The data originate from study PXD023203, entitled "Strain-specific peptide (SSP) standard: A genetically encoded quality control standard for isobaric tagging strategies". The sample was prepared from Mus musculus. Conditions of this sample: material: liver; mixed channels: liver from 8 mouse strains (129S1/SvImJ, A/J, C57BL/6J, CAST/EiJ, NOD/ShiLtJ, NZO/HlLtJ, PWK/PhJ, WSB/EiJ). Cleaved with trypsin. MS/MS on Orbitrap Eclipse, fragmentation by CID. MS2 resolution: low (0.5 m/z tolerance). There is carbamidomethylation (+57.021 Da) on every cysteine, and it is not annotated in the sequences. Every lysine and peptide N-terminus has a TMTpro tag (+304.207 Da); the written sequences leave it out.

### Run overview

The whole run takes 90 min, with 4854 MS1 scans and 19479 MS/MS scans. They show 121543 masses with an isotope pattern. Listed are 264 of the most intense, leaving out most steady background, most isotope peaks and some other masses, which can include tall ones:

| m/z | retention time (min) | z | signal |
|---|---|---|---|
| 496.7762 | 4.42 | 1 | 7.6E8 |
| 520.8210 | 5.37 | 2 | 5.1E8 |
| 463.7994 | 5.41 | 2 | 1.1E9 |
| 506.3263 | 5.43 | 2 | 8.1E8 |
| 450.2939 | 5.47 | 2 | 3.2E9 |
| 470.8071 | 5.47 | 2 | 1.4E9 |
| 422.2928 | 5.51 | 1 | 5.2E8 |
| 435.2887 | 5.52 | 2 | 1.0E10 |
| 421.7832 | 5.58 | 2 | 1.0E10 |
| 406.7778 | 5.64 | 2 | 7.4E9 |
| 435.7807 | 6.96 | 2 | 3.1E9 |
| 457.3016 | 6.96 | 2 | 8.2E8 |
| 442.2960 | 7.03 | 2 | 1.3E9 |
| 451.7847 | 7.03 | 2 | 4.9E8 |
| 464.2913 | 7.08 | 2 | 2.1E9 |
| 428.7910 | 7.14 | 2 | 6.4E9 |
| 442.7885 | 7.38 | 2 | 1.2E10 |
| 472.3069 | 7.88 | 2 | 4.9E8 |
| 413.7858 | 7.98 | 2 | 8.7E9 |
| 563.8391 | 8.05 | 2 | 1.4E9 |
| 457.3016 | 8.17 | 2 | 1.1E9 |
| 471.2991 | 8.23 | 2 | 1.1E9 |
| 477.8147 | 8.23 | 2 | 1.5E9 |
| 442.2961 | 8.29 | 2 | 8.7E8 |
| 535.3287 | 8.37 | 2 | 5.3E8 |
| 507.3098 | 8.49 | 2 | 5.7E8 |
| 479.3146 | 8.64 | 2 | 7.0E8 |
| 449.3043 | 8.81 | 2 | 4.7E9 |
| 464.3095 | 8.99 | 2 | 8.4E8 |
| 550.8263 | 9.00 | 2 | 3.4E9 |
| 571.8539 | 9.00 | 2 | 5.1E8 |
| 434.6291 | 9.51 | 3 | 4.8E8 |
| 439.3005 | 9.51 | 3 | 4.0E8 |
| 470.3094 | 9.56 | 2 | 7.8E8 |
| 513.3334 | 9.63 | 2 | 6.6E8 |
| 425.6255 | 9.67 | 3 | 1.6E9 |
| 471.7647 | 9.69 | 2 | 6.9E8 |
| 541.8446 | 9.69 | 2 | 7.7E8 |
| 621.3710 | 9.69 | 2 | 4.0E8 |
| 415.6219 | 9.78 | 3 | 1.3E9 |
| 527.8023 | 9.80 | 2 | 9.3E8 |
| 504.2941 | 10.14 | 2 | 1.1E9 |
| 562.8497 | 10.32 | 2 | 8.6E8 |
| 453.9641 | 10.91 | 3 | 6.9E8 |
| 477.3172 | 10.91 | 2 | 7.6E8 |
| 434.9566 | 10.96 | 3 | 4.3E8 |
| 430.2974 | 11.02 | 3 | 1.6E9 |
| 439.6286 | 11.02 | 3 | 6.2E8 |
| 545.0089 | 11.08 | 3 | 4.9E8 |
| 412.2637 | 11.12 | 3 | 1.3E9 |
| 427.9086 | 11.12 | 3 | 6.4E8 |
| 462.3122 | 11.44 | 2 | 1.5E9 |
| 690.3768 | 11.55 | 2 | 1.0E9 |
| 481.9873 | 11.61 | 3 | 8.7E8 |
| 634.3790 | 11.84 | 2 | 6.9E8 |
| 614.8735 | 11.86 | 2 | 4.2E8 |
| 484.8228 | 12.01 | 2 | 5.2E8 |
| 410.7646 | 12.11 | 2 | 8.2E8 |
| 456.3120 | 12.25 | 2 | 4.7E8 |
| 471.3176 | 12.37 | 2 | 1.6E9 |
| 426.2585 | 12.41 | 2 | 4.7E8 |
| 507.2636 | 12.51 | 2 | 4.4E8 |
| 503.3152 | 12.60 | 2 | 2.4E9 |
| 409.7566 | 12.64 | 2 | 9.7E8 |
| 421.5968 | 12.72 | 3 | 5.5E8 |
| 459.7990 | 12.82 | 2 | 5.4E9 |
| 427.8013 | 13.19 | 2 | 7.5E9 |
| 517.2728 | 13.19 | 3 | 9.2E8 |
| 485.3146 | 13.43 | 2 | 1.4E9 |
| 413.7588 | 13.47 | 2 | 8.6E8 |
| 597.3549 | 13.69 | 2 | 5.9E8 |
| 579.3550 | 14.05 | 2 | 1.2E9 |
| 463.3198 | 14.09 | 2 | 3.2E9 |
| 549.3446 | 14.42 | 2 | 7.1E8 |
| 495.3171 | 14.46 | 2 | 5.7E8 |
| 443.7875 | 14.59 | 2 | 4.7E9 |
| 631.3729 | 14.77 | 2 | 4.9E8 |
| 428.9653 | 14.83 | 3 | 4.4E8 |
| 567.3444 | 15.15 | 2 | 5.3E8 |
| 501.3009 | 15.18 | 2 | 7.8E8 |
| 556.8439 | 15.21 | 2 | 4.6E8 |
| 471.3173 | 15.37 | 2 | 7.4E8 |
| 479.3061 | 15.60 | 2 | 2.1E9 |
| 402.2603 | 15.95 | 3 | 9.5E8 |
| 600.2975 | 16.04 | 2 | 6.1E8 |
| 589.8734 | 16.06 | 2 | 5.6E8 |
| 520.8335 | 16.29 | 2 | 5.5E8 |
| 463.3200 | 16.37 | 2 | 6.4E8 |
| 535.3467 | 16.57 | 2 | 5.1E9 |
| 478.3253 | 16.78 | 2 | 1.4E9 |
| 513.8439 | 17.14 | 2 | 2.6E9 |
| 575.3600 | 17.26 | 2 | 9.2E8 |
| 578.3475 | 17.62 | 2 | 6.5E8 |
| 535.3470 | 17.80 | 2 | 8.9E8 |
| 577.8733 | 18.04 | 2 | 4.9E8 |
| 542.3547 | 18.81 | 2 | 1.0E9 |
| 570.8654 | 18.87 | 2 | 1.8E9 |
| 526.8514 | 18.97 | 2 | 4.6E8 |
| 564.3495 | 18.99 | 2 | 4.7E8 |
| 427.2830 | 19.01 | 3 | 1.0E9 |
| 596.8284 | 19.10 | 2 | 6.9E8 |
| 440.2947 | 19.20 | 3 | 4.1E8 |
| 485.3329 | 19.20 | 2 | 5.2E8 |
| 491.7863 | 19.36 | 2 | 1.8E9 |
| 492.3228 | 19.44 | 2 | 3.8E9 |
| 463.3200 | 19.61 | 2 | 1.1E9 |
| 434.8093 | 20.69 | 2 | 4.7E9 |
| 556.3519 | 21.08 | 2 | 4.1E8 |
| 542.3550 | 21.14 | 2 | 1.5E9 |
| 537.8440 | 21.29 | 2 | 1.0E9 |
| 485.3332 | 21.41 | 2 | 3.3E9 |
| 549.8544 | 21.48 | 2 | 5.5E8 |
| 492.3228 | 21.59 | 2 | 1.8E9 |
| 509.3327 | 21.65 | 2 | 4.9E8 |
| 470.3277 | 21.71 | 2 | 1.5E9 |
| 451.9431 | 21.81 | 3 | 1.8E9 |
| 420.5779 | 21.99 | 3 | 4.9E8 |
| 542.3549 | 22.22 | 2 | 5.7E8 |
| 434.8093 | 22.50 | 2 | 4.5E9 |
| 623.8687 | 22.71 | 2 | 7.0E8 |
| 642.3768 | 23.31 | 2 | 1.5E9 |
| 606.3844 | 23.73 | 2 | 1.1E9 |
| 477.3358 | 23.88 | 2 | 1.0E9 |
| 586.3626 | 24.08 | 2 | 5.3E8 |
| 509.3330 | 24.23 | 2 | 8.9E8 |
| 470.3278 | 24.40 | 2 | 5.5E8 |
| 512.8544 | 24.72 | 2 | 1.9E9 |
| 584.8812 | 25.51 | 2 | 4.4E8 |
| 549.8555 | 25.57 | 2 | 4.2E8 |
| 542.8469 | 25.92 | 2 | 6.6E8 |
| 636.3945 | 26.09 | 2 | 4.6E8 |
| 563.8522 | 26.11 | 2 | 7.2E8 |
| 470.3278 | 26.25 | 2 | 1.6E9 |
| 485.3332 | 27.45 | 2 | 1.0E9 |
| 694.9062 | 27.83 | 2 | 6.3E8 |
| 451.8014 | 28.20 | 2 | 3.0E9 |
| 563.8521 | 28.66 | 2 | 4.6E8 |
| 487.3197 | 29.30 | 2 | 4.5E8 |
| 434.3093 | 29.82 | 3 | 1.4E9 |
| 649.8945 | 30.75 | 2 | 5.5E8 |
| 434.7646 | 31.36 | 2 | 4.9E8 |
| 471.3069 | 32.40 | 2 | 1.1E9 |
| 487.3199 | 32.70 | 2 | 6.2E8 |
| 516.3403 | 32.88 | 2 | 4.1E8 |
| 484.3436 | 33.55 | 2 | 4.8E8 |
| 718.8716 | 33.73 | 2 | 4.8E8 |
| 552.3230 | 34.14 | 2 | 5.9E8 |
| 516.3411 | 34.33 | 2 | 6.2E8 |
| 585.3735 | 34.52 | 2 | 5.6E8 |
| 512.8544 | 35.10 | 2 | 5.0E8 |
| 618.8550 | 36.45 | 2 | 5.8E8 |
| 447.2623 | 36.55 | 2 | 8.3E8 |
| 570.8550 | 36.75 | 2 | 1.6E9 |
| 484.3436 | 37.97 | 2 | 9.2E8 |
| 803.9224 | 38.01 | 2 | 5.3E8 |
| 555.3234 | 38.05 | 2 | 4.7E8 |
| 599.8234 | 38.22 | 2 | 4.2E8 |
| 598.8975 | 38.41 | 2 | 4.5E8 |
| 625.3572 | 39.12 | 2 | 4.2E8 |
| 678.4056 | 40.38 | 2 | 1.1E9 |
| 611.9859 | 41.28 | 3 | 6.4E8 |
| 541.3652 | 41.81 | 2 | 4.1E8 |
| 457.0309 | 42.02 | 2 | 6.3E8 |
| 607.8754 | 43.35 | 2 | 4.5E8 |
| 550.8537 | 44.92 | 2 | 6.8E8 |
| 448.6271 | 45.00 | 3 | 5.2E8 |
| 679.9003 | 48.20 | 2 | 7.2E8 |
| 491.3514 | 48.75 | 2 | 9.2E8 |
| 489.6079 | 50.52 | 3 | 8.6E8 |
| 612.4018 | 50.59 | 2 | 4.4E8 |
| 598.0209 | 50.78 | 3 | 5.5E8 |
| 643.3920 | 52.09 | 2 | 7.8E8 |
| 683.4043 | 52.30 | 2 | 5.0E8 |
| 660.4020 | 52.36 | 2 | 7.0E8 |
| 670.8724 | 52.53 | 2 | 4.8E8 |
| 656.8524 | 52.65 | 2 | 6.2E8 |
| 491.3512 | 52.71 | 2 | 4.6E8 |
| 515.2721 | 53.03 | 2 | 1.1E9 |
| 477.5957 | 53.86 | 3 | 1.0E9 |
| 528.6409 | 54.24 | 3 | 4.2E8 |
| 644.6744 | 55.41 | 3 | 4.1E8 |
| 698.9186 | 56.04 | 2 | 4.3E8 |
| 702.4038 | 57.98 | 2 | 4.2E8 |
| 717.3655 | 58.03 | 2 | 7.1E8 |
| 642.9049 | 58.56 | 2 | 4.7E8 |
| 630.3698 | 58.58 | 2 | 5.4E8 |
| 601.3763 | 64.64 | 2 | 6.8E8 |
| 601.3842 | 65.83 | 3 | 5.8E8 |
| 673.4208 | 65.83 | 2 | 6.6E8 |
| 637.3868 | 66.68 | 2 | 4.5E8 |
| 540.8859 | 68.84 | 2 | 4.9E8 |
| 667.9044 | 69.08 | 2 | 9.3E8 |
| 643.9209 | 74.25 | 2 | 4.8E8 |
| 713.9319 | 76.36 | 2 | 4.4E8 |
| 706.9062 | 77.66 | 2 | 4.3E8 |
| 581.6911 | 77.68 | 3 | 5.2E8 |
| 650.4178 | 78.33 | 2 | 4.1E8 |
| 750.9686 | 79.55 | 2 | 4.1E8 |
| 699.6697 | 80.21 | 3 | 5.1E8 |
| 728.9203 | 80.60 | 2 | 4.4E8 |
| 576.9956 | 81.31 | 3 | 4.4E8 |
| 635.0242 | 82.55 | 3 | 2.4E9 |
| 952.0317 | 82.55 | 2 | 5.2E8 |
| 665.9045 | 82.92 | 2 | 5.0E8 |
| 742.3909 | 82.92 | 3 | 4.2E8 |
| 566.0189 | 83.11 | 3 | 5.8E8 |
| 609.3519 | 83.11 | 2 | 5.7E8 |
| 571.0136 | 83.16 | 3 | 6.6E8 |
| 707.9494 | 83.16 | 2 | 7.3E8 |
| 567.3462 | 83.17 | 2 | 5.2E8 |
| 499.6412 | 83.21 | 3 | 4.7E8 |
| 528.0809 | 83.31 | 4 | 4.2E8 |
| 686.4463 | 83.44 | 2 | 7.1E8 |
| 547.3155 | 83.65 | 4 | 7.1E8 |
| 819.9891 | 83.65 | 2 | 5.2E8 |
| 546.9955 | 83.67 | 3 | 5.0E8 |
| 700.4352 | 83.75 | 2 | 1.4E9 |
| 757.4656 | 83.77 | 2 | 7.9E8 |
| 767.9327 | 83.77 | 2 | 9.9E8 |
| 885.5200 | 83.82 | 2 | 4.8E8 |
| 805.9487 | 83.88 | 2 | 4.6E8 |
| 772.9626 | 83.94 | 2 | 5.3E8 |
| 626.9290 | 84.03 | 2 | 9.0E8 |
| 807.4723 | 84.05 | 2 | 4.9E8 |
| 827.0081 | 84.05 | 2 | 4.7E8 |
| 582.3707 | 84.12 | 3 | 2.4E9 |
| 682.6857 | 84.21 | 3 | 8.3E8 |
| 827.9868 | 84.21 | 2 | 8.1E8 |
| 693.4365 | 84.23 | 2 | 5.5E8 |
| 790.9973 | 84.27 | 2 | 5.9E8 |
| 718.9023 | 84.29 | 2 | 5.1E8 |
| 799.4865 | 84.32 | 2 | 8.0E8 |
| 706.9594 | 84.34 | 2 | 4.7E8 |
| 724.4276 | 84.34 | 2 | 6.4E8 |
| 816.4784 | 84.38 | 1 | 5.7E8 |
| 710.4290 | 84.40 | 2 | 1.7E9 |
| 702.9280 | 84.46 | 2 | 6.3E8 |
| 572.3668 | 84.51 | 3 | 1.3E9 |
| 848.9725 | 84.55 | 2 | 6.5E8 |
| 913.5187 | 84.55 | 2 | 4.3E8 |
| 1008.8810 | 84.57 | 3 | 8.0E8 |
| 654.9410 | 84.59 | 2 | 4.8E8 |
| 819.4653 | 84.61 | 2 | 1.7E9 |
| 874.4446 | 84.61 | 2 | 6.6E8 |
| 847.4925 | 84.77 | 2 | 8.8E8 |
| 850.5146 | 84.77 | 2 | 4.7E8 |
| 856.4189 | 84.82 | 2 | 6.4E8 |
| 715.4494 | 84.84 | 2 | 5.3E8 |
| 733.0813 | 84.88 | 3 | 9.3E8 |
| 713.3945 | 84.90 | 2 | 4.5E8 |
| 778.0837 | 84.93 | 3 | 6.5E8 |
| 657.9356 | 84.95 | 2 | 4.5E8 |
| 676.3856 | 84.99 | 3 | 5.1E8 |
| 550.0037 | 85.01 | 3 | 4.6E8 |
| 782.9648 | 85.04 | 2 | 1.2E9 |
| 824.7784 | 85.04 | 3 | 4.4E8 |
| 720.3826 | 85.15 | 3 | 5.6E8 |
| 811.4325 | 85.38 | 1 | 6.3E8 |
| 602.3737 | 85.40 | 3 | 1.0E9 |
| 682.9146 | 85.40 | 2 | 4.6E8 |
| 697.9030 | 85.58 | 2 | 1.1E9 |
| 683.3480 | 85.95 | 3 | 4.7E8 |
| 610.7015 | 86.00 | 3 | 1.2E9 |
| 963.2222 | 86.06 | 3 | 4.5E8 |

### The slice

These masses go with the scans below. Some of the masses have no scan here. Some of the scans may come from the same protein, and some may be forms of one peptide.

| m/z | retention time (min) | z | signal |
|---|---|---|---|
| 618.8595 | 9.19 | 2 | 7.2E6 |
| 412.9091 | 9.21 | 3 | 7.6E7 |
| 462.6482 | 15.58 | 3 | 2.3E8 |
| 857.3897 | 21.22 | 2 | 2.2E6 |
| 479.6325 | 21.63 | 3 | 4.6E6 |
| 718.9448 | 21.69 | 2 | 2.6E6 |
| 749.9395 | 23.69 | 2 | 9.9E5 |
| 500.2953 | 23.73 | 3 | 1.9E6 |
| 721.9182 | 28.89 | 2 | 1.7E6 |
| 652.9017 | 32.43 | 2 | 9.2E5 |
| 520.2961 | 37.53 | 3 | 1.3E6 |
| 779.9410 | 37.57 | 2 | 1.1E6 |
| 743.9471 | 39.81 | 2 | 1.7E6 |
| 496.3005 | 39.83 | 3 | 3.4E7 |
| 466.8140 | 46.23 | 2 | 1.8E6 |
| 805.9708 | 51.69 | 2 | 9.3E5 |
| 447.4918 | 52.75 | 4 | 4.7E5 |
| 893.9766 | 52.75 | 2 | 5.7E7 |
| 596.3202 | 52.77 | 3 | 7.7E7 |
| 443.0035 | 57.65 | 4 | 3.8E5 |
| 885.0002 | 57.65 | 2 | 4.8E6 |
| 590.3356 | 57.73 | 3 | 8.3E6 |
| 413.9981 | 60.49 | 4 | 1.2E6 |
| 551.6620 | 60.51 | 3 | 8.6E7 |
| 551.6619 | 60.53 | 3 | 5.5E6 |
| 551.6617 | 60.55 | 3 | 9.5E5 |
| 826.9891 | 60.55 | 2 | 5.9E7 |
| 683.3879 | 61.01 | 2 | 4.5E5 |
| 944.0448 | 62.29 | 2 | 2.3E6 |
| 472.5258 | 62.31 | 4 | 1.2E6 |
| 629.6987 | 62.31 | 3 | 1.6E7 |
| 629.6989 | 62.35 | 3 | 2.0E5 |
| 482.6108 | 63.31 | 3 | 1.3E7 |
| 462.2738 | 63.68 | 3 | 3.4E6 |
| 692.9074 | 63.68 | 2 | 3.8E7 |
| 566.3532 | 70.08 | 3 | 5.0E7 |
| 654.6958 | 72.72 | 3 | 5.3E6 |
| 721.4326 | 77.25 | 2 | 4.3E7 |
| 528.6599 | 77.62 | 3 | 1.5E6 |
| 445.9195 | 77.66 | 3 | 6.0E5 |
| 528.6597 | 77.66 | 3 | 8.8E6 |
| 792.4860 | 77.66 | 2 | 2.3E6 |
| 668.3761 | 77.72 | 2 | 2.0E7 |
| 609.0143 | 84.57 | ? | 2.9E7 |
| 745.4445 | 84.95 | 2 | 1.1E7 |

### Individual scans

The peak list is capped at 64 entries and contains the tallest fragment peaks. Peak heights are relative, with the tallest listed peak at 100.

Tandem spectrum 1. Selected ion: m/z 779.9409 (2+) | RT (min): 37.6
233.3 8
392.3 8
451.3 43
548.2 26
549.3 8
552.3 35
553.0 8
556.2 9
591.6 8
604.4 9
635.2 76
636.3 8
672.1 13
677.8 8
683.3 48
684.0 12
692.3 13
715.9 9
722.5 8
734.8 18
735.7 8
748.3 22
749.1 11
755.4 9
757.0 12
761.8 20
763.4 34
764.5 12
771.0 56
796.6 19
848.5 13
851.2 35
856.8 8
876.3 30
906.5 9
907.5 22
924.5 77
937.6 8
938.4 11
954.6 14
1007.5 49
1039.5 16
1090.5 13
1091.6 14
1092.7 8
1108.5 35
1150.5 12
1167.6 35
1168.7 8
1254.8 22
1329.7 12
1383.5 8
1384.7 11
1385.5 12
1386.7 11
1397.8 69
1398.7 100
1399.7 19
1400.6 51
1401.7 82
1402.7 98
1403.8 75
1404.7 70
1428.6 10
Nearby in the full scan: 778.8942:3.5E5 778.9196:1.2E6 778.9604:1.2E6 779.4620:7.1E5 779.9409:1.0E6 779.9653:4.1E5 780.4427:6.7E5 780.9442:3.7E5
Ions assigned: 392.3 -> b1, 451.3 -> y1, 552.3 -> y2, 635.2 -> b3, 636.3 -> b3 isotope, 683.3 -> y3, 763.4 -> b4, 764.5 -> b4 isotope, 771.0 -> p-18^2+, 876.3 -> b5, 906.5 -> y5-18, 907.5 -> y5-17, 924.5 -> y5, 1007.5 -> b6, 1039.5 -> y6, 1090.5 -> b7-18, 1091.6 -> b7-17, 1092.7 -> b7-17 isotope, 1108.5 -> b7, 1150.5 -> y7-17, 1167.6 -> y7, 1168.7 -> y7 isotope
Suggested sequence: SQDQIMTK
Confidence: 0.99
Protein: Glycine N-acyltransferase (Glyat, Q91XE0)

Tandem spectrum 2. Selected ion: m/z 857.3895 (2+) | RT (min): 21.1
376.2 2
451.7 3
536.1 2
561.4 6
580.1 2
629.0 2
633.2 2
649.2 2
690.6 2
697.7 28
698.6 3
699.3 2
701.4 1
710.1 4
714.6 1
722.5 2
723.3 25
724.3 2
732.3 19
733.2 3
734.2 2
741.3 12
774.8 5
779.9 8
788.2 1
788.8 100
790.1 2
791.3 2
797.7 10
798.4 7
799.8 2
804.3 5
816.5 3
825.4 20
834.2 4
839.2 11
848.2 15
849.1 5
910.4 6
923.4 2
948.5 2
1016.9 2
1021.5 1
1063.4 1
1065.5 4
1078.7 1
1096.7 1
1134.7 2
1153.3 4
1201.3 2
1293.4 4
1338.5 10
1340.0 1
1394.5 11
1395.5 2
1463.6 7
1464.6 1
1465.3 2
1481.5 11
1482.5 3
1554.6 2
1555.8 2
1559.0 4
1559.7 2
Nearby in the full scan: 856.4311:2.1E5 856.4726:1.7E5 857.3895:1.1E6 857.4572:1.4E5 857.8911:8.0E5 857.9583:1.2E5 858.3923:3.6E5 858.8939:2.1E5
Ions assigned: 561.4 -> b4, 804.3 -> b7, 848.2 -> p-18^2+, 910.4 -> y9, 1153.3 -> y12, 1293.4 -> b12, 1338.5 -> y15, 1394.5 -> b13, 1395.5 -> b13 isotope, 1463.6 -> b14-18, 1464.6 -> b14-18 isotope, 1481.5 -> b14, 1482.5 -> b14 isotope
Suggested sequence: AGGAGGEGSDDDTSLT
Confidence: 0.99
Protein: START domain-containing protein 10 (Stard10, Q9JMD3)

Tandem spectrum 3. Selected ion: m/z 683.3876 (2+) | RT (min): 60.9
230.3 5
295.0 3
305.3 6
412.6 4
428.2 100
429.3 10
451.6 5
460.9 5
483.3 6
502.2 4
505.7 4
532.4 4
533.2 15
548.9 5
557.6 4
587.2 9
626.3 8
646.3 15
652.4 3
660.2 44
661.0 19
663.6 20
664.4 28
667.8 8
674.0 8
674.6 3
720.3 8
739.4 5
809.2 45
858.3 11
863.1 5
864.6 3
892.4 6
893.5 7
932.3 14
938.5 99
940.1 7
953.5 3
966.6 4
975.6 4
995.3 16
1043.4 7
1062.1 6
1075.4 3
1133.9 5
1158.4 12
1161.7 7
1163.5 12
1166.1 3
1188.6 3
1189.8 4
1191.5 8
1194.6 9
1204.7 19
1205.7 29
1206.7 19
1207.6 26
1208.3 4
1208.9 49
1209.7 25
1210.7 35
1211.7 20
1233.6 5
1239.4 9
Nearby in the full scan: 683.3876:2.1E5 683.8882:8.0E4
Ions assigned: 428.2 -> y4, 429.3 -> y4 isotope, 533.2 -> b2, 646.3 -> b3, 674.0 -> p-18^2+, 720.3 -> y6, 809.2 -> b4, 932.3 -> y8, 938.5 -> b5, 995.3 -> b6, 1163.5 -> a8, 1191.5 -> b8
Suggested sequence: T[Formyl]VLYEGPVR
Confidence: 0.90
Protein: Aspartate dehydrogenase domain-containing protein (Aspdh, Q9DCQ2)

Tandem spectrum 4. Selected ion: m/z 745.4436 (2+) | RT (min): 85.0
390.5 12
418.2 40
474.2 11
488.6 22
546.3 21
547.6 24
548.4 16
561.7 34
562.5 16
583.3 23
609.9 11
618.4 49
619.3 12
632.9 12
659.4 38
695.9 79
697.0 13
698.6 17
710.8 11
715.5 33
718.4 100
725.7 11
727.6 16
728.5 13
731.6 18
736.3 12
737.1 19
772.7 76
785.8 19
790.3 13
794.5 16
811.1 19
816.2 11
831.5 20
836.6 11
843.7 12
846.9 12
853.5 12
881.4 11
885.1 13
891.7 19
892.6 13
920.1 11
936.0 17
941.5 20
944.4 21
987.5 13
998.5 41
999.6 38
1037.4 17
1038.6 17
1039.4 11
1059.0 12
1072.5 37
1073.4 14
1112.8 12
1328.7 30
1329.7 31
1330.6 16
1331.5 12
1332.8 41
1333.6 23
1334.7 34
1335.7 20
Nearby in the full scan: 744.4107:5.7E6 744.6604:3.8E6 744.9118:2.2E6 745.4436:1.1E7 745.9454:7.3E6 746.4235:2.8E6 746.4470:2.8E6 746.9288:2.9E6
Ions assigned: 390.5 -> a1, 418.2 -> b1, 546.3 -> b2, 659.4 -> b3, 718.4 -> y7, 736.3 -> p-18^2+, 772.7 -> b4, 831.5 -> y8, 944.4 -> y9, 1072.5 -> y10, 1073.4 -> y10 isotope
Suggested sequence: LQLIPGANGFR
Confidence: 0.50
Other candidates: none of these - 0.50
Protein: Kynureninase (Kynu, Q9CXF0), if the peptide is right

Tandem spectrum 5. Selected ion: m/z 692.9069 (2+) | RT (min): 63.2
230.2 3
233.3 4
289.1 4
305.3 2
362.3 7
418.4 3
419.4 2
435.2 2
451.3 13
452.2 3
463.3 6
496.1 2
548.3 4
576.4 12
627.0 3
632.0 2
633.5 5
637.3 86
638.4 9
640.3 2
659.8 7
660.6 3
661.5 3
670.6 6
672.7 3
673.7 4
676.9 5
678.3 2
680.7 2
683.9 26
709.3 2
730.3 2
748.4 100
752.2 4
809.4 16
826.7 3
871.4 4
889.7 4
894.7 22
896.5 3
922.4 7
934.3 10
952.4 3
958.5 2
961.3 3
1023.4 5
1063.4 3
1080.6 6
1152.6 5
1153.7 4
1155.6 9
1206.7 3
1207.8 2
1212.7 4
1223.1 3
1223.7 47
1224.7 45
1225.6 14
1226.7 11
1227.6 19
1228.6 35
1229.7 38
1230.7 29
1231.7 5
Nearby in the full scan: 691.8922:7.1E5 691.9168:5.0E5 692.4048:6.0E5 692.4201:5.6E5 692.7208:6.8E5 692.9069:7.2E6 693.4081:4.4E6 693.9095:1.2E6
Ions assigned: 362.3 -> b1, 435.2 -> a2, 451.3 -> y1, 452.2 -> y1 isotope, 463.3 -> b2, 548.3 -> a3, 576.4 -> b3, 633.5 -> b4, 637.3 -> y2, 638.4 -> y2 isotope, 683.9 -> p-18^2+, 730.3 -> b5-18, 748.4 -> b5, 809.4 -> y4
Suggested sequence: GTIGDWK
Confidence: 0.99
Protein: Sulfotransferase (Q9R1S5) (or a close relative)

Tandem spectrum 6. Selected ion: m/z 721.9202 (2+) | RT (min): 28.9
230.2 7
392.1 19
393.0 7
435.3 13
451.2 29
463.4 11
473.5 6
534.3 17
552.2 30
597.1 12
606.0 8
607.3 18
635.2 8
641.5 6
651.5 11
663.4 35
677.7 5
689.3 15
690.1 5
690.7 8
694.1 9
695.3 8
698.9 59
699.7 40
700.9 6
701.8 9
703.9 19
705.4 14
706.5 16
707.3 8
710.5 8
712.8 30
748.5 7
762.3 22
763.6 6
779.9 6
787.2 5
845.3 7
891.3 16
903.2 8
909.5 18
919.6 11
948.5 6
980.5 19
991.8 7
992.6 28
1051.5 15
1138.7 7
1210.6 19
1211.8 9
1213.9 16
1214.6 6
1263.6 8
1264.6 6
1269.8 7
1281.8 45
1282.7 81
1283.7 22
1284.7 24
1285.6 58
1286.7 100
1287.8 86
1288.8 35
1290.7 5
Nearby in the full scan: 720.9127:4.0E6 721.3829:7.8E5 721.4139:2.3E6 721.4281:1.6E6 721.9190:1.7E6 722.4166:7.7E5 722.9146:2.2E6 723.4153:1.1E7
Ions assigned: 392.1 -> b1, 393.0 -> b1 isotope, 435.3 -> a2, 451.2 -> y1, 463.4 -> b2, 534.3 -> b3, 552.2 -> y2, 651.5 -> y3, 663.4 -> b4, 712.8 -> p-18^2+, 762.3 -> y4-18, 891.3 -> b6, 909.5 -> y5, 980.5 -> y6, 992.6 -> b7, 1051.5 -> y7
Suggested sequence: SAAET[Formyl]VTK
Confidence: 0.90
Protein: 10 kDa heat shock protein, mitochondrial (Hspe1, Q64433)

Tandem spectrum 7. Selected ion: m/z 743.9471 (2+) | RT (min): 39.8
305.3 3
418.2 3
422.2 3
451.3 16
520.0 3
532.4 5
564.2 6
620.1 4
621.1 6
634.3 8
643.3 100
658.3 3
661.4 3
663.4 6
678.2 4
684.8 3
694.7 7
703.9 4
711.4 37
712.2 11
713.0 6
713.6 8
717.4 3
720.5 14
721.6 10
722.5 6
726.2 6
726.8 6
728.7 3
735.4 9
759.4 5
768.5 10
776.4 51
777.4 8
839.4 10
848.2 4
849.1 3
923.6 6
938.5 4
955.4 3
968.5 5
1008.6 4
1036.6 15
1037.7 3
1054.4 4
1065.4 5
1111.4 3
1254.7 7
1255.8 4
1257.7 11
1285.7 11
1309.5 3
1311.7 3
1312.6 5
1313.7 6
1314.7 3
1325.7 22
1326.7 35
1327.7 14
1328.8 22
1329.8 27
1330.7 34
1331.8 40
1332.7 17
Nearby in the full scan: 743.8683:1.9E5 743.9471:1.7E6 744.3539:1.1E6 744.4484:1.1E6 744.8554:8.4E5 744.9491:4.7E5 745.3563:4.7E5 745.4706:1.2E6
Ions assigned: 451.3 -> y1, 532.4 -> b2, 564.2 -> y2, 643.3 -> b3-18, 661.4 -> b3, 711.4 -> y3, 759.4 -> b4-17, 776.4 -> b4, 777.4 -> b4 isotope, 923.6 -> b5, 938.5 -> y5-17, 1008.6 -> a6, 1036.6 -> b6, 1037.7 -> b6 isotope
Suggested sequence: AREDFIK
Confidence: 0.99
Protein: Dehydrogenase/reductase SDR family member 4 (Dhrs4, Q99LB2)

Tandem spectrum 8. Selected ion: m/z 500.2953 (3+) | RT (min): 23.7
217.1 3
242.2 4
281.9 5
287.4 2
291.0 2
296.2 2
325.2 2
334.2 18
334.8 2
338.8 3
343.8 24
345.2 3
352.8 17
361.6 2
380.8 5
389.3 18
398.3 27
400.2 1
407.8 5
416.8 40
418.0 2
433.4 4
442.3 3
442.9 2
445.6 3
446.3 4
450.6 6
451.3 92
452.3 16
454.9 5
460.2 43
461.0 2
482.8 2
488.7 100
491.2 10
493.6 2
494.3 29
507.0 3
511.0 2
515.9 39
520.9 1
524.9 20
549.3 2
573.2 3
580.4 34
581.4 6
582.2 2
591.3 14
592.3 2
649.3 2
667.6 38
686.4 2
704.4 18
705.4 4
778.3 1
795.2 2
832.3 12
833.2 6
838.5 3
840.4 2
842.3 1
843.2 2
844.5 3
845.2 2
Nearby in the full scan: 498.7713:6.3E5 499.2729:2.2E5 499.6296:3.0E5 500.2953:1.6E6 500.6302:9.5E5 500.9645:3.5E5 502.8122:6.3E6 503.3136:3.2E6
Ions assigned: 334.2 -> y3^2+, 343.8 -> b4-18^2+, 352.8 -> b4^2+, 389.3 -> y4-18^2+, 398.3 -> y4^2+, 407.8 -> b5-18^2+, 416.8 -> b5^2+, 451.3 -> y1, 452.3 -> y1 isotope, 454.9 -> y5^2+, 460.2 -> b6^2+, 494.3 -> p-18^3+, 515.9 -> b7-18^2+, 524.9 -> b7^2+ or y7-18^2+, 573.2 -> b3-18, 580.4 -> y2, 581.4 -> y2 isotope, 591.3 -> b3, 592.3 -> b3 isotope, 704.4 -> b4, 705.4 -> b4 isotope, 832.3 -> b5, 833.2 -> b5 isotope
Suggested sequence: QASLQSEK
Confidence: 0.99
Protein: Melanoma inhibitory activity protein 2 (Mia2, Q91ZV0)

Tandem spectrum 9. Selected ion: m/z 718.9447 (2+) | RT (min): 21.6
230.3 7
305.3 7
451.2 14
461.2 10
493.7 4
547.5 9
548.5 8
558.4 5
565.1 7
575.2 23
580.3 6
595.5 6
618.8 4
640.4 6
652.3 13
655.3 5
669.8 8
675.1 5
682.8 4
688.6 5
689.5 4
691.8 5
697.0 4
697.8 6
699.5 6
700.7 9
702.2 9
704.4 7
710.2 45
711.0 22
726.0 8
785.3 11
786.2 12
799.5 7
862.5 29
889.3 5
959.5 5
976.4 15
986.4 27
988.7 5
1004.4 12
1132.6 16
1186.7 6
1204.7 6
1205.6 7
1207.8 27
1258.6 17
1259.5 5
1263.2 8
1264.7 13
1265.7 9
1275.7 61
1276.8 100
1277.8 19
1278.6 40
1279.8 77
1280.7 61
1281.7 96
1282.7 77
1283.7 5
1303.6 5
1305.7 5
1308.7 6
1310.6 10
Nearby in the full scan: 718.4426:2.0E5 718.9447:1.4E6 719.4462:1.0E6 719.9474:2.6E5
Ions assigned: 451.2 -> y1, 461.2 -> b1, 575.2 -> b2, 652.3 -> y3, 655.3 -> b3-17, 710.2 -> p-18^2+, 785.3 -> b4, 862.5 -> y5, 959.5 -> y6-17, 976.4 -> y6, 986.4 -> b6
Suggested sequence: RNPLSNK
Confidence: 0.95
Protein: Dehydrogenase/reductase SDR family member 4 (Dhrs4, Q99LB2)

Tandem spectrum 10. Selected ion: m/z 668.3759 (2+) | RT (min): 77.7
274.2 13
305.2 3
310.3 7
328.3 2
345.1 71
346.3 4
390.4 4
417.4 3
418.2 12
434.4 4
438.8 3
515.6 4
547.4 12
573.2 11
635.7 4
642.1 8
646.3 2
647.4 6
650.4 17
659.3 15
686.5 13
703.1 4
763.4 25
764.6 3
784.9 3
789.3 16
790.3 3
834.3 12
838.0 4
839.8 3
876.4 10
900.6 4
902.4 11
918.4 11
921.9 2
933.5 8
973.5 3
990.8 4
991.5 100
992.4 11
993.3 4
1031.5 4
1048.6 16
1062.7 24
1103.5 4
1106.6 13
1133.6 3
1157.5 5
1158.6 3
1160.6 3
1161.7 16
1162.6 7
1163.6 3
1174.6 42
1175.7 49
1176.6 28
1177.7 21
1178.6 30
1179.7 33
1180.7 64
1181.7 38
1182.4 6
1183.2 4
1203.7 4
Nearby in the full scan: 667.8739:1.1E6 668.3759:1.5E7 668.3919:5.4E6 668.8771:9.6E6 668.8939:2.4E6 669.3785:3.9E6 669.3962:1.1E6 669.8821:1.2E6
Ions assigned: 345.1 -> y3, 390.4 -> a1, 418.2 -> b1, 547.4 -> b2, 573.2 -> y5, 659.3 -> p-18^2+, 763.4 -> b4, 764.6 -> b4 isotope, 789.3 -> y7, 790.3 -> y7 isotope, 876.4 -> b5, 918.4 -> y8, 973.5 -> b6-18, 991.5 -> b6, 992.4 -> b6 isotope, 1048.6 -> b7, 1133.6 -> a8, 1161.7 -> b8, 1162.6 -> b8 isotope
Suggested sequence: LESELDGLR
Confidence: 0.99
Protein: 3-hydroxyanthranilate 3,4-dioxygenase (Haao, Q78JT3)

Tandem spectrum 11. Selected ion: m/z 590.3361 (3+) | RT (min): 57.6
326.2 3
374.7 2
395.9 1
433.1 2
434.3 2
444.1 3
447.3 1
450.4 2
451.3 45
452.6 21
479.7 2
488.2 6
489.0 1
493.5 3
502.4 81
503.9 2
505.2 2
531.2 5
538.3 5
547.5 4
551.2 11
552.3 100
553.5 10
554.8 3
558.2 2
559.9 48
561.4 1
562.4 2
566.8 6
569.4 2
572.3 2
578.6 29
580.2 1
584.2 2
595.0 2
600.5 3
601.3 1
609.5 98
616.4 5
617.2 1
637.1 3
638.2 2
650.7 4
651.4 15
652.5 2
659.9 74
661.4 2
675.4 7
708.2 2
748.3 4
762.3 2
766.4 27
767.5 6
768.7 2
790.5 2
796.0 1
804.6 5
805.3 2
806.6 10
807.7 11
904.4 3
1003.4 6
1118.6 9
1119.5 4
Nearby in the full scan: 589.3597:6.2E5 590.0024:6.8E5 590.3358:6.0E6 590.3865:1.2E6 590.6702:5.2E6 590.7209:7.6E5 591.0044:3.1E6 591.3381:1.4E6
Ions assigned: 326.2 -> y3^2+, 451.3 -> y1, 452.6 -> b5^2+, 502.4 -> b6^2+, 551.2 -> b7-18^2+ or b7-17^2+, 552.3 -> y2, 559.9 -> b7^2+, 600.5 -> b8-18^2+, 609.5 -> b8^2+, 651.4 -> y3, 652.5 -> y3 isotope, 659.9 -> b9^2+, 675.4 -> b3, 748.3 -> y4-18, 766.4 -> y4, 767.5 -> y4 isotope, 904.4 -> b5, 1003.4 -> b6, 1118.6 -> b7, 1119.5 -> b7 isotope
Suggested sequence: ELQDNVDVTK
Confidence: 0.99
Protein: Solute carrier organic anion transporter family member 1A1 (Slco1a1, Q9QXZ6)

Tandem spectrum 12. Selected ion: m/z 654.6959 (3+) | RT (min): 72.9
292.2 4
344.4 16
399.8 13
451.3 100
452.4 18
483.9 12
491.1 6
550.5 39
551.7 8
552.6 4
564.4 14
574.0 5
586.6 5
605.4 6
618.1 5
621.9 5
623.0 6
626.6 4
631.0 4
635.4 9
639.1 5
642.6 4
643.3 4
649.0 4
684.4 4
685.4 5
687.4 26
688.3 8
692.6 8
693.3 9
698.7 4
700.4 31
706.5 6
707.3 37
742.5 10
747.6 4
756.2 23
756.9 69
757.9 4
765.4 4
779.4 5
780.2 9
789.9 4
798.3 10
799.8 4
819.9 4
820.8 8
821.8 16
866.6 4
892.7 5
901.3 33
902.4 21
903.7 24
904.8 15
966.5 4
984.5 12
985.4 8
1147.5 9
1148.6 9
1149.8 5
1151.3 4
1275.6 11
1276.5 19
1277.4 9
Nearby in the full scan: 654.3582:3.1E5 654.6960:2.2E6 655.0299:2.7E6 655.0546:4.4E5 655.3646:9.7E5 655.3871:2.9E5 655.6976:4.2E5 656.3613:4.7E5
Ions assigned: 344.4 -> y3^2+, 399.8 -> b5^2+, 451.3 -> y1, 452.4 -> y1 isotope, 483.9 -> b6-18^2+, 550.5 -> y2, 551.7 -> y2 isotope, 687.4 -> y3, 688.3 -> y3 isotope, 707.3 -> b9^2+, 756.2 -> b10^2+, 780.2 -> y10^2+, 798.3 -> b5, 966.5 -> b6-18, 984.5 -> b6, 985.4 -> b6 isotope, 1147.5 -> b7, 1275.6 -> b8
Suggested sequence: VSYGSWYQHVK
Confidence: 0.99
Protein: Sulfotransferase (Q9R1S5)

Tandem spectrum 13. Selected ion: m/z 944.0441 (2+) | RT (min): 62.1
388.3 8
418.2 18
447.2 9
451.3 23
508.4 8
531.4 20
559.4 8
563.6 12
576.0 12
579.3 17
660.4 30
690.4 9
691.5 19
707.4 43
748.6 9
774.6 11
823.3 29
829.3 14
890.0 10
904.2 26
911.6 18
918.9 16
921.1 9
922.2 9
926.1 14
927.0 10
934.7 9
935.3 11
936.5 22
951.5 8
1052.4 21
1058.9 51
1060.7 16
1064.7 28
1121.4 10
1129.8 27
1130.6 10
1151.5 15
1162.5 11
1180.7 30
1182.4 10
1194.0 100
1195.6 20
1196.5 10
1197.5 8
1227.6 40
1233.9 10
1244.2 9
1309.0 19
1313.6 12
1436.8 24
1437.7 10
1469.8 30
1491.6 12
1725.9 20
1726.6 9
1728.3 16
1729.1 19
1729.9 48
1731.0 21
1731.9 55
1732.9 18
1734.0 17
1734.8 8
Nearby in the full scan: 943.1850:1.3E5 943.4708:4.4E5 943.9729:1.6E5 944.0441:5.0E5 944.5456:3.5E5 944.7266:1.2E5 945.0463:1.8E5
Ions assigned: 418.2 -> b1, 451.3 -> y1, 531.4 -> b2, 579.3 -> y2, 660.4 -> b3, 690.4 -> y3-17, 707.4 -> y3, 823.3 -> b4, 935.3 -> p-18^2+, 936.5 -> y5, 951.5 -> b5, 1052.4 -> b6, 1064.7 -> y6, 1162.5 -> b7-18, 1180.7 -> b7, 1227.6 -> y7, 1436.8 -> b9, 1437.7 -> b9 isotope, 1469.8 -> y9
Suggested sequence: ILEYQTQQQK
Confidence: 0.99
Protein: Peroxisomal acyl-coenzyme A oxidase 2 (Acox2, Q9QXD1)

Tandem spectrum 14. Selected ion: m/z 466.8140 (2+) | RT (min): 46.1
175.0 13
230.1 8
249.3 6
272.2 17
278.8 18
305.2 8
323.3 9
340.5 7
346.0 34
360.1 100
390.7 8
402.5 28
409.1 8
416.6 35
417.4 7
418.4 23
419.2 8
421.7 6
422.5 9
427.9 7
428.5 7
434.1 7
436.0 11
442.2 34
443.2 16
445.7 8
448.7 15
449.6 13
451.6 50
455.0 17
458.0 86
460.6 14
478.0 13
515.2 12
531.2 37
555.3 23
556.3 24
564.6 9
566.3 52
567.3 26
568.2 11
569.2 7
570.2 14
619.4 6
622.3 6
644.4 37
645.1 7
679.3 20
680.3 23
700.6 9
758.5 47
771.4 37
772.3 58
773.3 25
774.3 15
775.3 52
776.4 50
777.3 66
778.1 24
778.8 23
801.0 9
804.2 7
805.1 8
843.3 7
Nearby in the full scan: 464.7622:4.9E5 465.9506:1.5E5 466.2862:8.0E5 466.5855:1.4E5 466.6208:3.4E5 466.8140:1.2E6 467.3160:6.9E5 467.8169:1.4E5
Ions assigned: nothing assigned
Suggested sequence: no confident match

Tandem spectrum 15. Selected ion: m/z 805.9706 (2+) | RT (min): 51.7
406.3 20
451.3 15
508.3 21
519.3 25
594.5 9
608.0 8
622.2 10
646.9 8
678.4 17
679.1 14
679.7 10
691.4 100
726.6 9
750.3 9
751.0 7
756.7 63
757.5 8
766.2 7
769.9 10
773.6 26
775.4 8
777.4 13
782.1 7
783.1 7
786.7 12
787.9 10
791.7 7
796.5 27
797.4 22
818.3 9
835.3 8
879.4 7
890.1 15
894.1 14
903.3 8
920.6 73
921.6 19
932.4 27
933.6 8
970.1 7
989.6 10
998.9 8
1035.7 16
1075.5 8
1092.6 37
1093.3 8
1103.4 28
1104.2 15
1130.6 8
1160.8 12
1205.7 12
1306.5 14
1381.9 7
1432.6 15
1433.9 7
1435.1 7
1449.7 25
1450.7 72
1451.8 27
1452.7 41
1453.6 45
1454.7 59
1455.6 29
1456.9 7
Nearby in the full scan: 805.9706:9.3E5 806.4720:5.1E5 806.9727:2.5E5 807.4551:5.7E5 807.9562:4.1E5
Ions assigned: 406.3 -> b1, 451.3 -> y1, 508.3 -> y2, 519.3 -> b2, 622.2 -> y3, 691.4 -> b4, 920.6 -> y6, 921.6 -> y6 isotope, 932.4 -> b6, 989.6 -> b7, 1035.7 -> y7, 1092.6 -> y8, 1103.4 -> b8, 1160.8 -> b9, 1205.7 -> y9
Suggested sequence: TLGDLQGNGK
Confidence: 0.99
Protein: Selenium-binding protein 2 (Selenbp2, Q63836) (or a close relative)

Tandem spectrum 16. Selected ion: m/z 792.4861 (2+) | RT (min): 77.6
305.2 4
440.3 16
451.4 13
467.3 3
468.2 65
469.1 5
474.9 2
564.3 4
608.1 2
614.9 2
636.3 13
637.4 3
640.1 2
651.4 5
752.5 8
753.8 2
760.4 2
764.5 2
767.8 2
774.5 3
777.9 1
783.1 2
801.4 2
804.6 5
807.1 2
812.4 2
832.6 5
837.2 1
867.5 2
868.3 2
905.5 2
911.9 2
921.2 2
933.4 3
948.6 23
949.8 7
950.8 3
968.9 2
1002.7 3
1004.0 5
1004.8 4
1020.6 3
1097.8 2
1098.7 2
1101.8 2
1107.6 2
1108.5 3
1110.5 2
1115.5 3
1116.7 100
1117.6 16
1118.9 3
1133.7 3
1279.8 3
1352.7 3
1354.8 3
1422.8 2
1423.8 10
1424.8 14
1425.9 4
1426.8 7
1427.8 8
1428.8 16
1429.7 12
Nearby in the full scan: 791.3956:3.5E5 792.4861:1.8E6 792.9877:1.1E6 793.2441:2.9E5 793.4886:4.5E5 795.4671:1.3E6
Ions assigned: 440.3 -> a1, 451.4 -> y1, 468.2 -> b1, 469.1 -> b1 isotope, 564.3 -> y2, 636.3 -> b3, 637.4 -> b3 isotope, 651.4 -> y3, 752.5 -> y4, 832.6 -> b5, 905.5 -> a6, 933.4 -> b6, 948.6 -> y6, 949.8 -> y6 isotope, 1020.6 -> b7, 1115.5 -> b8-18, 1116.7 -> y8, 1117.6 -> y8 isotope, 1133.7 -> b8
Suggested sequence: YPAPVTSLK
Confidence: 0.99
Protein: Dimethylglycine dehydrogenase, mitochondrial (Dmgdh, Q9DBT9)

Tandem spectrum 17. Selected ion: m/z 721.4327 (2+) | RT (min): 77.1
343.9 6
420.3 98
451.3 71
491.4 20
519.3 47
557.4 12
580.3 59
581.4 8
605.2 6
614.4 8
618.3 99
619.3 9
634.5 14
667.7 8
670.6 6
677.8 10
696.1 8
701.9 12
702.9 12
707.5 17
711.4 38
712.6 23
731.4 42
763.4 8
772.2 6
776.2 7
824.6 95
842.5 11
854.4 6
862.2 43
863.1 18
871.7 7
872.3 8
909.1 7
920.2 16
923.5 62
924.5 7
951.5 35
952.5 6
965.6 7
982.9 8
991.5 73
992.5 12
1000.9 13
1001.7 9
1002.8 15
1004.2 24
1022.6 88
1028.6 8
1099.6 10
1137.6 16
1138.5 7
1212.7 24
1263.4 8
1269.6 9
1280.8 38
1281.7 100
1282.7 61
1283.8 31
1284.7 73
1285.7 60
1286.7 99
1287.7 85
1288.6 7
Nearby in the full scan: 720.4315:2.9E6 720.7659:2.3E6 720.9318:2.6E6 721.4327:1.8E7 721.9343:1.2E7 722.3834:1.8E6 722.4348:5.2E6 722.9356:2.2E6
Ions assigned: 420.3 -> b1, 451.3 -> y1, 491.4 -> a2, 519.3 -> b2, 580.3 -> y2, 581.4 -> y2 isotope, 618.3 -> b3, 619.3 -> b3 isotope, 711.4 -> y3, 731.4 -> b4, 824.6 -> y4, 923.5 -> y5, 924.5 -> y5 isotope, 991.5 -> b6, 992.5 -> b6 isotope, 1022.6 -> y6
Suggested sequence: DVVLMEK
Confidence: 0.99
Protein: Dimethylglycine dehydrogenase, mitochondrial (Dmgdh, Q9DBT9)

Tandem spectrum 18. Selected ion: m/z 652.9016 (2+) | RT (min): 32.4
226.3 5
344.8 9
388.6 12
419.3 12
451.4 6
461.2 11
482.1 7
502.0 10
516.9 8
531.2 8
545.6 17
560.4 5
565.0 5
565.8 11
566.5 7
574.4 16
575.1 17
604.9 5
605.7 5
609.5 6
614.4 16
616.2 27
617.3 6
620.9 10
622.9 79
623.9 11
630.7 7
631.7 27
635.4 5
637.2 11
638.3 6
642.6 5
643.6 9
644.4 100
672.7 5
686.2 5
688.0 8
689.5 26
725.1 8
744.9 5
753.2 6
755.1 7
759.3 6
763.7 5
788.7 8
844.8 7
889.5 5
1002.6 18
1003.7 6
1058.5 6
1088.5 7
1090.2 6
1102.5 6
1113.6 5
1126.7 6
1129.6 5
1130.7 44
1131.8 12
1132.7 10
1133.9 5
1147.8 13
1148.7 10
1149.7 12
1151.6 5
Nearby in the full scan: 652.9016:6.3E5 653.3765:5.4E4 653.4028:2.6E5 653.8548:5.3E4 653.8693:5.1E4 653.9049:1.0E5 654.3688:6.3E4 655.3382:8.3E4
Ions assigned: 461.2 -> b1, 502.0 -> b6^2+, 560.4 -> b2, 616.2 -> y5, 617.3 -> y5 isotope, 689.5 -> b3, 759.3 -> b4-17, 889.5 -> b5, 1002.6 -> b6, 1003.7 -> b6 isotope, 1113.6 -> b7-17, 1130.7 -> b7, 1131.8 -> b7 isotope
Suggested sequence: RVESLIQR
Confidence: 0.98
Protein: Peroxisomal acyl-coenzyme A oxidase 2 (Acox2, Q9QXD1)

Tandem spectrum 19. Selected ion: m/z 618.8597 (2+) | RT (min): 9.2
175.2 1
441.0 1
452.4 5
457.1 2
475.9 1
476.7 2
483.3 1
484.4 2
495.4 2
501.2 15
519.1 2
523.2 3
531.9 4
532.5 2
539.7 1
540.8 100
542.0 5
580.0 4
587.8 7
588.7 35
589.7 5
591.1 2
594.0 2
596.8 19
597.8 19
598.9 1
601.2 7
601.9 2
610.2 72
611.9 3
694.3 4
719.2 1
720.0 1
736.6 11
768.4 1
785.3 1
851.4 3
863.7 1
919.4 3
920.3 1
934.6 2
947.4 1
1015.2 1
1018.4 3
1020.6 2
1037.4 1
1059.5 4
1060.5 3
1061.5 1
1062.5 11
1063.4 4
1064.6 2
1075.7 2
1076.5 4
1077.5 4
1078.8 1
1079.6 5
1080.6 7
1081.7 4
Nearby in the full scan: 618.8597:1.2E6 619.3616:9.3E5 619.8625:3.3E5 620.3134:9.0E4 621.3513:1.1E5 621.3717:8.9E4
Ions assigned: 452.4 -> b1, 495.4 -> a2, 501.2 -> y4, 523.2 -> b2, 610.2 -> p-18^2+, 736.6 -> b4, 1062.5 -> b7, 1063.4 -> b7 isotope
Suggested sequence: FAGRPTQR
Confidence: 0.98
Protein: Dimethylglycine dehydrogenase, mitochondrial (Dmgdh, Q9DBT9)

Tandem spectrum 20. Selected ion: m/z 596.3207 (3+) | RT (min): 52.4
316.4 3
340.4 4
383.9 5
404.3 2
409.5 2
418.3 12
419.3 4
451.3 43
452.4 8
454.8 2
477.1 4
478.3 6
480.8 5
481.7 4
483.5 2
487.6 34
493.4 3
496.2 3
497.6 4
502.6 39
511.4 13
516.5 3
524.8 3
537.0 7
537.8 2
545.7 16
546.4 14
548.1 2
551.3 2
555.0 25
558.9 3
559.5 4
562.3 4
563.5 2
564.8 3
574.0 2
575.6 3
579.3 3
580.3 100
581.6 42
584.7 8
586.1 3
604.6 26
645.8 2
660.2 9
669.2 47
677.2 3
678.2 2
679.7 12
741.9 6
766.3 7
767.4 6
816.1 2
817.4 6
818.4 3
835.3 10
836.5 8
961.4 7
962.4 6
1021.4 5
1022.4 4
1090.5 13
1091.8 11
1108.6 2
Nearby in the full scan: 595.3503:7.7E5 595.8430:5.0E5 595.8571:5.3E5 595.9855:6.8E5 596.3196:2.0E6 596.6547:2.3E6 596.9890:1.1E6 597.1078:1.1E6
Ions assigned: 418.3 -> b5^2+, 451.3 -> y1, 452.4 -> y1 isotope, 511.4 -> b6^2+, 545.7 -> b7-18^2+, 555.0 -> b7^2+, 580.3 -> y2, 604.6 -> b8^2+, 669.2 -> b9^2+, 677.2 -> b3, 817.4 -> b5-18, 835.3 -> b5, 1021.4 -> b6, 1022.4 -> b6 isotope, 1090.5 -> b7-18, 1108.6 -> b7
Suggested sequence: NEEGTWSVEK
Confidence: 0.99
Protein: Selenium-binding protein 2 (Selenbp2, Q63836)

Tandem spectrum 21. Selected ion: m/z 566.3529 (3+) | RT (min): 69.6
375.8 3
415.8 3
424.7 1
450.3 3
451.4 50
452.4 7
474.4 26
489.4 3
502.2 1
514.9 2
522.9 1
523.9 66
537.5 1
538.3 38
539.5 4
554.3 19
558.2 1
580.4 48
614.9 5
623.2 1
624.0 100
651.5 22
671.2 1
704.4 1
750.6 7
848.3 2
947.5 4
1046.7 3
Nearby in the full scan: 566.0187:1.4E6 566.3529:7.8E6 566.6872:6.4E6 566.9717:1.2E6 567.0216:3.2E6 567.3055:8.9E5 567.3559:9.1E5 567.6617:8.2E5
Ions assigned: 375.8 -> y4^2+, 415.8 -> b6-18^2+, 451.4 -> y1, 452.4 -> y1 isotope, 474.4 -> b7^2+, 489.4 -> b2, 523.9 -> b8^2+, 538.3 -> y2, 539.5 -> y2 isotope, 580.4 -> b9^2+, 614.9 -> b10-18^2+, 624.0 -> b10^2+, 651.5 -> y3, 750.6 -> y4, 947.5 -> b7, 1046.7 -> b8
Suggested sequence: AISQSGVVISK
Confidence: 0.99
Protein: Carboxylesterase 3A (Ces3a, Q63880)

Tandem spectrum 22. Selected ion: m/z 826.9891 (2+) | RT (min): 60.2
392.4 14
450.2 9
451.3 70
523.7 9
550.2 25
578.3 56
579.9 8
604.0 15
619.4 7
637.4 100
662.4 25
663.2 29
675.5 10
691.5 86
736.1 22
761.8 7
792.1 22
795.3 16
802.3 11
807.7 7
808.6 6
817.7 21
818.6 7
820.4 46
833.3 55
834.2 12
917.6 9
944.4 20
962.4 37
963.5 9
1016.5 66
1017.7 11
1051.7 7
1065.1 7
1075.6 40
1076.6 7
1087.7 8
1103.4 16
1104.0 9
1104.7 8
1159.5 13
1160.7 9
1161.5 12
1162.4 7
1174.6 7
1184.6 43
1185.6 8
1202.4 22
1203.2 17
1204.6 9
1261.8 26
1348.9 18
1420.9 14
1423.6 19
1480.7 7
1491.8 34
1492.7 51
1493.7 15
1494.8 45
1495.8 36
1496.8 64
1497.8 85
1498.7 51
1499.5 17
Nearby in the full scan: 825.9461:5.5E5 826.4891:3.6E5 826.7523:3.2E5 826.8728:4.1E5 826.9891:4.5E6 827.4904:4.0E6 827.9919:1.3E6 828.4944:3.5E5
Ions assigned: 392.4 -> b1, 451.3 -> y1, 550.2 -> a3 or y2, 578.3 -> b3, 619.4 -> y3-18, 637.4 -> y3, 663.2 -> a4, 691.5 -> b4, 802.3 -> b5-18, 820.4 -> b5, 833.3 -> y5, 834.2 -> y5 isotope, 917.6 -> b6, 944.4 -> y6-18, 962.4 -> y6, 963.5 -> y6 isotope, 1016.5 -> b7, 1017.7 -> b7 isotope, 1075.6 -> y7, 1076.6 -> y7 isotope, 1103.4 -> b8, 1174.6 -> a9, 1184.6 -> b9-18, 1185.6 -> b9-18 isotope, 1202.4 -> b9, 1203.2 -> b9 isotope, 1204.6 -> y8, 1261.8 -> y9
Suggested sequence: SGEIEPVSVK
Confidence: 0.99
Protein: 10 kDa heat shock protein, mitochondrial (Hspe1, Q64433)

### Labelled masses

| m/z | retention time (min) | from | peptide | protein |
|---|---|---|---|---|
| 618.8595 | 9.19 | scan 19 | FAGRPTQR | Dmgdh |
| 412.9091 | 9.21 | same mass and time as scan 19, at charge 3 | FAGRPTQR | Dmgdh |
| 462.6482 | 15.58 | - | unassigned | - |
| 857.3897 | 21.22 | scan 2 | AGGAGGEGSDDDTSLT | Stard10 |
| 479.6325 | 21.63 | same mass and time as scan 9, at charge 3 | RNPLSNK | Dhrs4 |
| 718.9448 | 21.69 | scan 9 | RNPLSNK | Dhrs4 |
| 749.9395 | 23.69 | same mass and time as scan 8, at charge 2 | QASLQSEK | Mia2 |
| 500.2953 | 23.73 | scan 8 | QASLQSEK | Mia2 |
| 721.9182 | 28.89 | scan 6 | SAAET[Formyl]VTK | Hspe1 |
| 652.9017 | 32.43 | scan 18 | RVESLIQR | Acox2 |
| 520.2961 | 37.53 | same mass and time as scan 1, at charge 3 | SQDQIMTK | Glyat |
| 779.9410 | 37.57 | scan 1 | SQDQIMTK | Glyat |
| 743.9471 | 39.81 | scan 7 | AREDFIK | Dhrs4 |
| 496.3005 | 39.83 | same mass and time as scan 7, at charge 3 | AREDFIK | Dhrs4 |
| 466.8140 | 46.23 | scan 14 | unassigned | - |
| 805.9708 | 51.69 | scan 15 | TLGDLQGNGK | Selenbp2 (or a close relative) |
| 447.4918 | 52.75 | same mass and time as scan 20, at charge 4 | NEEGTWSVEK | Selenbp2 |
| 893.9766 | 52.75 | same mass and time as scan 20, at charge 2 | NEEGTWSVEK | Selenbp2 |
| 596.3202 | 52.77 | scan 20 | NEEGTWSVEK | Selenbp2 |
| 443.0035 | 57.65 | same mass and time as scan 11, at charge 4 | ELQDNVDVTK | Slco1a1 |
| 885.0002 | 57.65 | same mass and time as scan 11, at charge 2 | ELQDNVDVTK | Slco1a1 |
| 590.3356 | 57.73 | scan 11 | ELQDNVDVTK | Slco1a1 |
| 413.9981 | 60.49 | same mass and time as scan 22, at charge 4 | SGEIEPVSVK | Hspe1 |
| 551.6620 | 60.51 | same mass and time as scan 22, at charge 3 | SGEIEPVSVK | Hspe1 |
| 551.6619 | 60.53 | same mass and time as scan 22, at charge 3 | SGEIEPVSVK | Hspe1 |
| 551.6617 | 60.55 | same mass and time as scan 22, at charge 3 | SGEIEPVSVK | Hspe1 |
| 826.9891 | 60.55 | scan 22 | SGEIEPVSVK | Hspe1 |
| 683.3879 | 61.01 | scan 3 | T[Formyl]VLYEGPVR | Aspdh |
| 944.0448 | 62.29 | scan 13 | ILEYQTQQQK | Acox2 |
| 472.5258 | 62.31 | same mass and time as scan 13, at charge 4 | ILEYQTQQQK | Acox2 |
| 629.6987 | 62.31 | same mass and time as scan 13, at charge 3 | ILEYQTQQQK | Acox2 |
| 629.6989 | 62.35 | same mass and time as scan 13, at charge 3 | ILEYQTQQQK | Acox2 |
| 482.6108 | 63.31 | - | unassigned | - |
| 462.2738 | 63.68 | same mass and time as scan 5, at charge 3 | GTIGDWK | Sulfotransferase (Q9R1S5) (or a close relative) |
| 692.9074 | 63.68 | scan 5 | GTIGDWK | Sulfotransferase (Q9R1S5) (or a close relative) |
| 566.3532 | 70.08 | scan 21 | AISQSGVVISK | Ces3a |
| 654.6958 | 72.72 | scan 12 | VSYGSWYQHVK | Sulfotransferase (Q9R1S5) |
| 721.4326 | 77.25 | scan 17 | DVVLMEK | Dmgdh |
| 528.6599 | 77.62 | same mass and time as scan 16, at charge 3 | YPAPVTSLK | Dmgdh |
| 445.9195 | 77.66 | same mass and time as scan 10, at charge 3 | LESELDGLR | Haao |
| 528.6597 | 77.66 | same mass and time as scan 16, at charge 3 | YPAPVTSLK | Dmgdh |
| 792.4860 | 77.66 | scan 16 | YPAPVTSLK | Dmgdh |
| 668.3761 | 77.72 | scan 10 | LESELDGLR | Haao |
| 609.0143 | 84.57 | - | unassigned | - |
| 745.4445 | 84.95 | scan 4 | LQLIPGANGFR (uncertain) | Kynu, if the peptide is right |

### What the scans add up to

- Scans 5 and 12: 2 peptides of Sulfotransferase (Q9R1S5). These scans cover residues 170-180 and 262-268 of its 298 residues. 1 of the peptides could also come from a close relative.
- Scans 6 and 22: 2 peptides of 10 kDa heat shock protein, mitochondrial (Hspe1, Q64433). These scans cover residues 21-28 and 57-66 of its 102 residues.
- Scans 7 and 9: 2 peptides of Dehydrogenase/reductase SDR family member 4 (Dhrs4, Q99LB2). These scans cover residues 28-34 and 229-235 of its 279 residues.
- Scans 13 and 18: 2 peptides of Peroxisomal acyl-coenzyme A oxidase 2 (Acox2, Q9QXD1). These scans cover residues 52-59 and 337-346 of its 681 residues.
- Scans 15 and 20: 2 peptides of Selenium-binding protein 2 (Selenbp2, Q63836). These scans cover residues 151-160 and 280-289 of its 472 residues. 1 of the peptides could also come from a close relative.
- Scans 16, 17 and 19: 3 peptides of Dimethylglycine dehydrogenase, mitochondrial (Dmgdh, Q9DBT9). These scans cover residues 68-74, 208-216 and 456-463 of its 869 residues.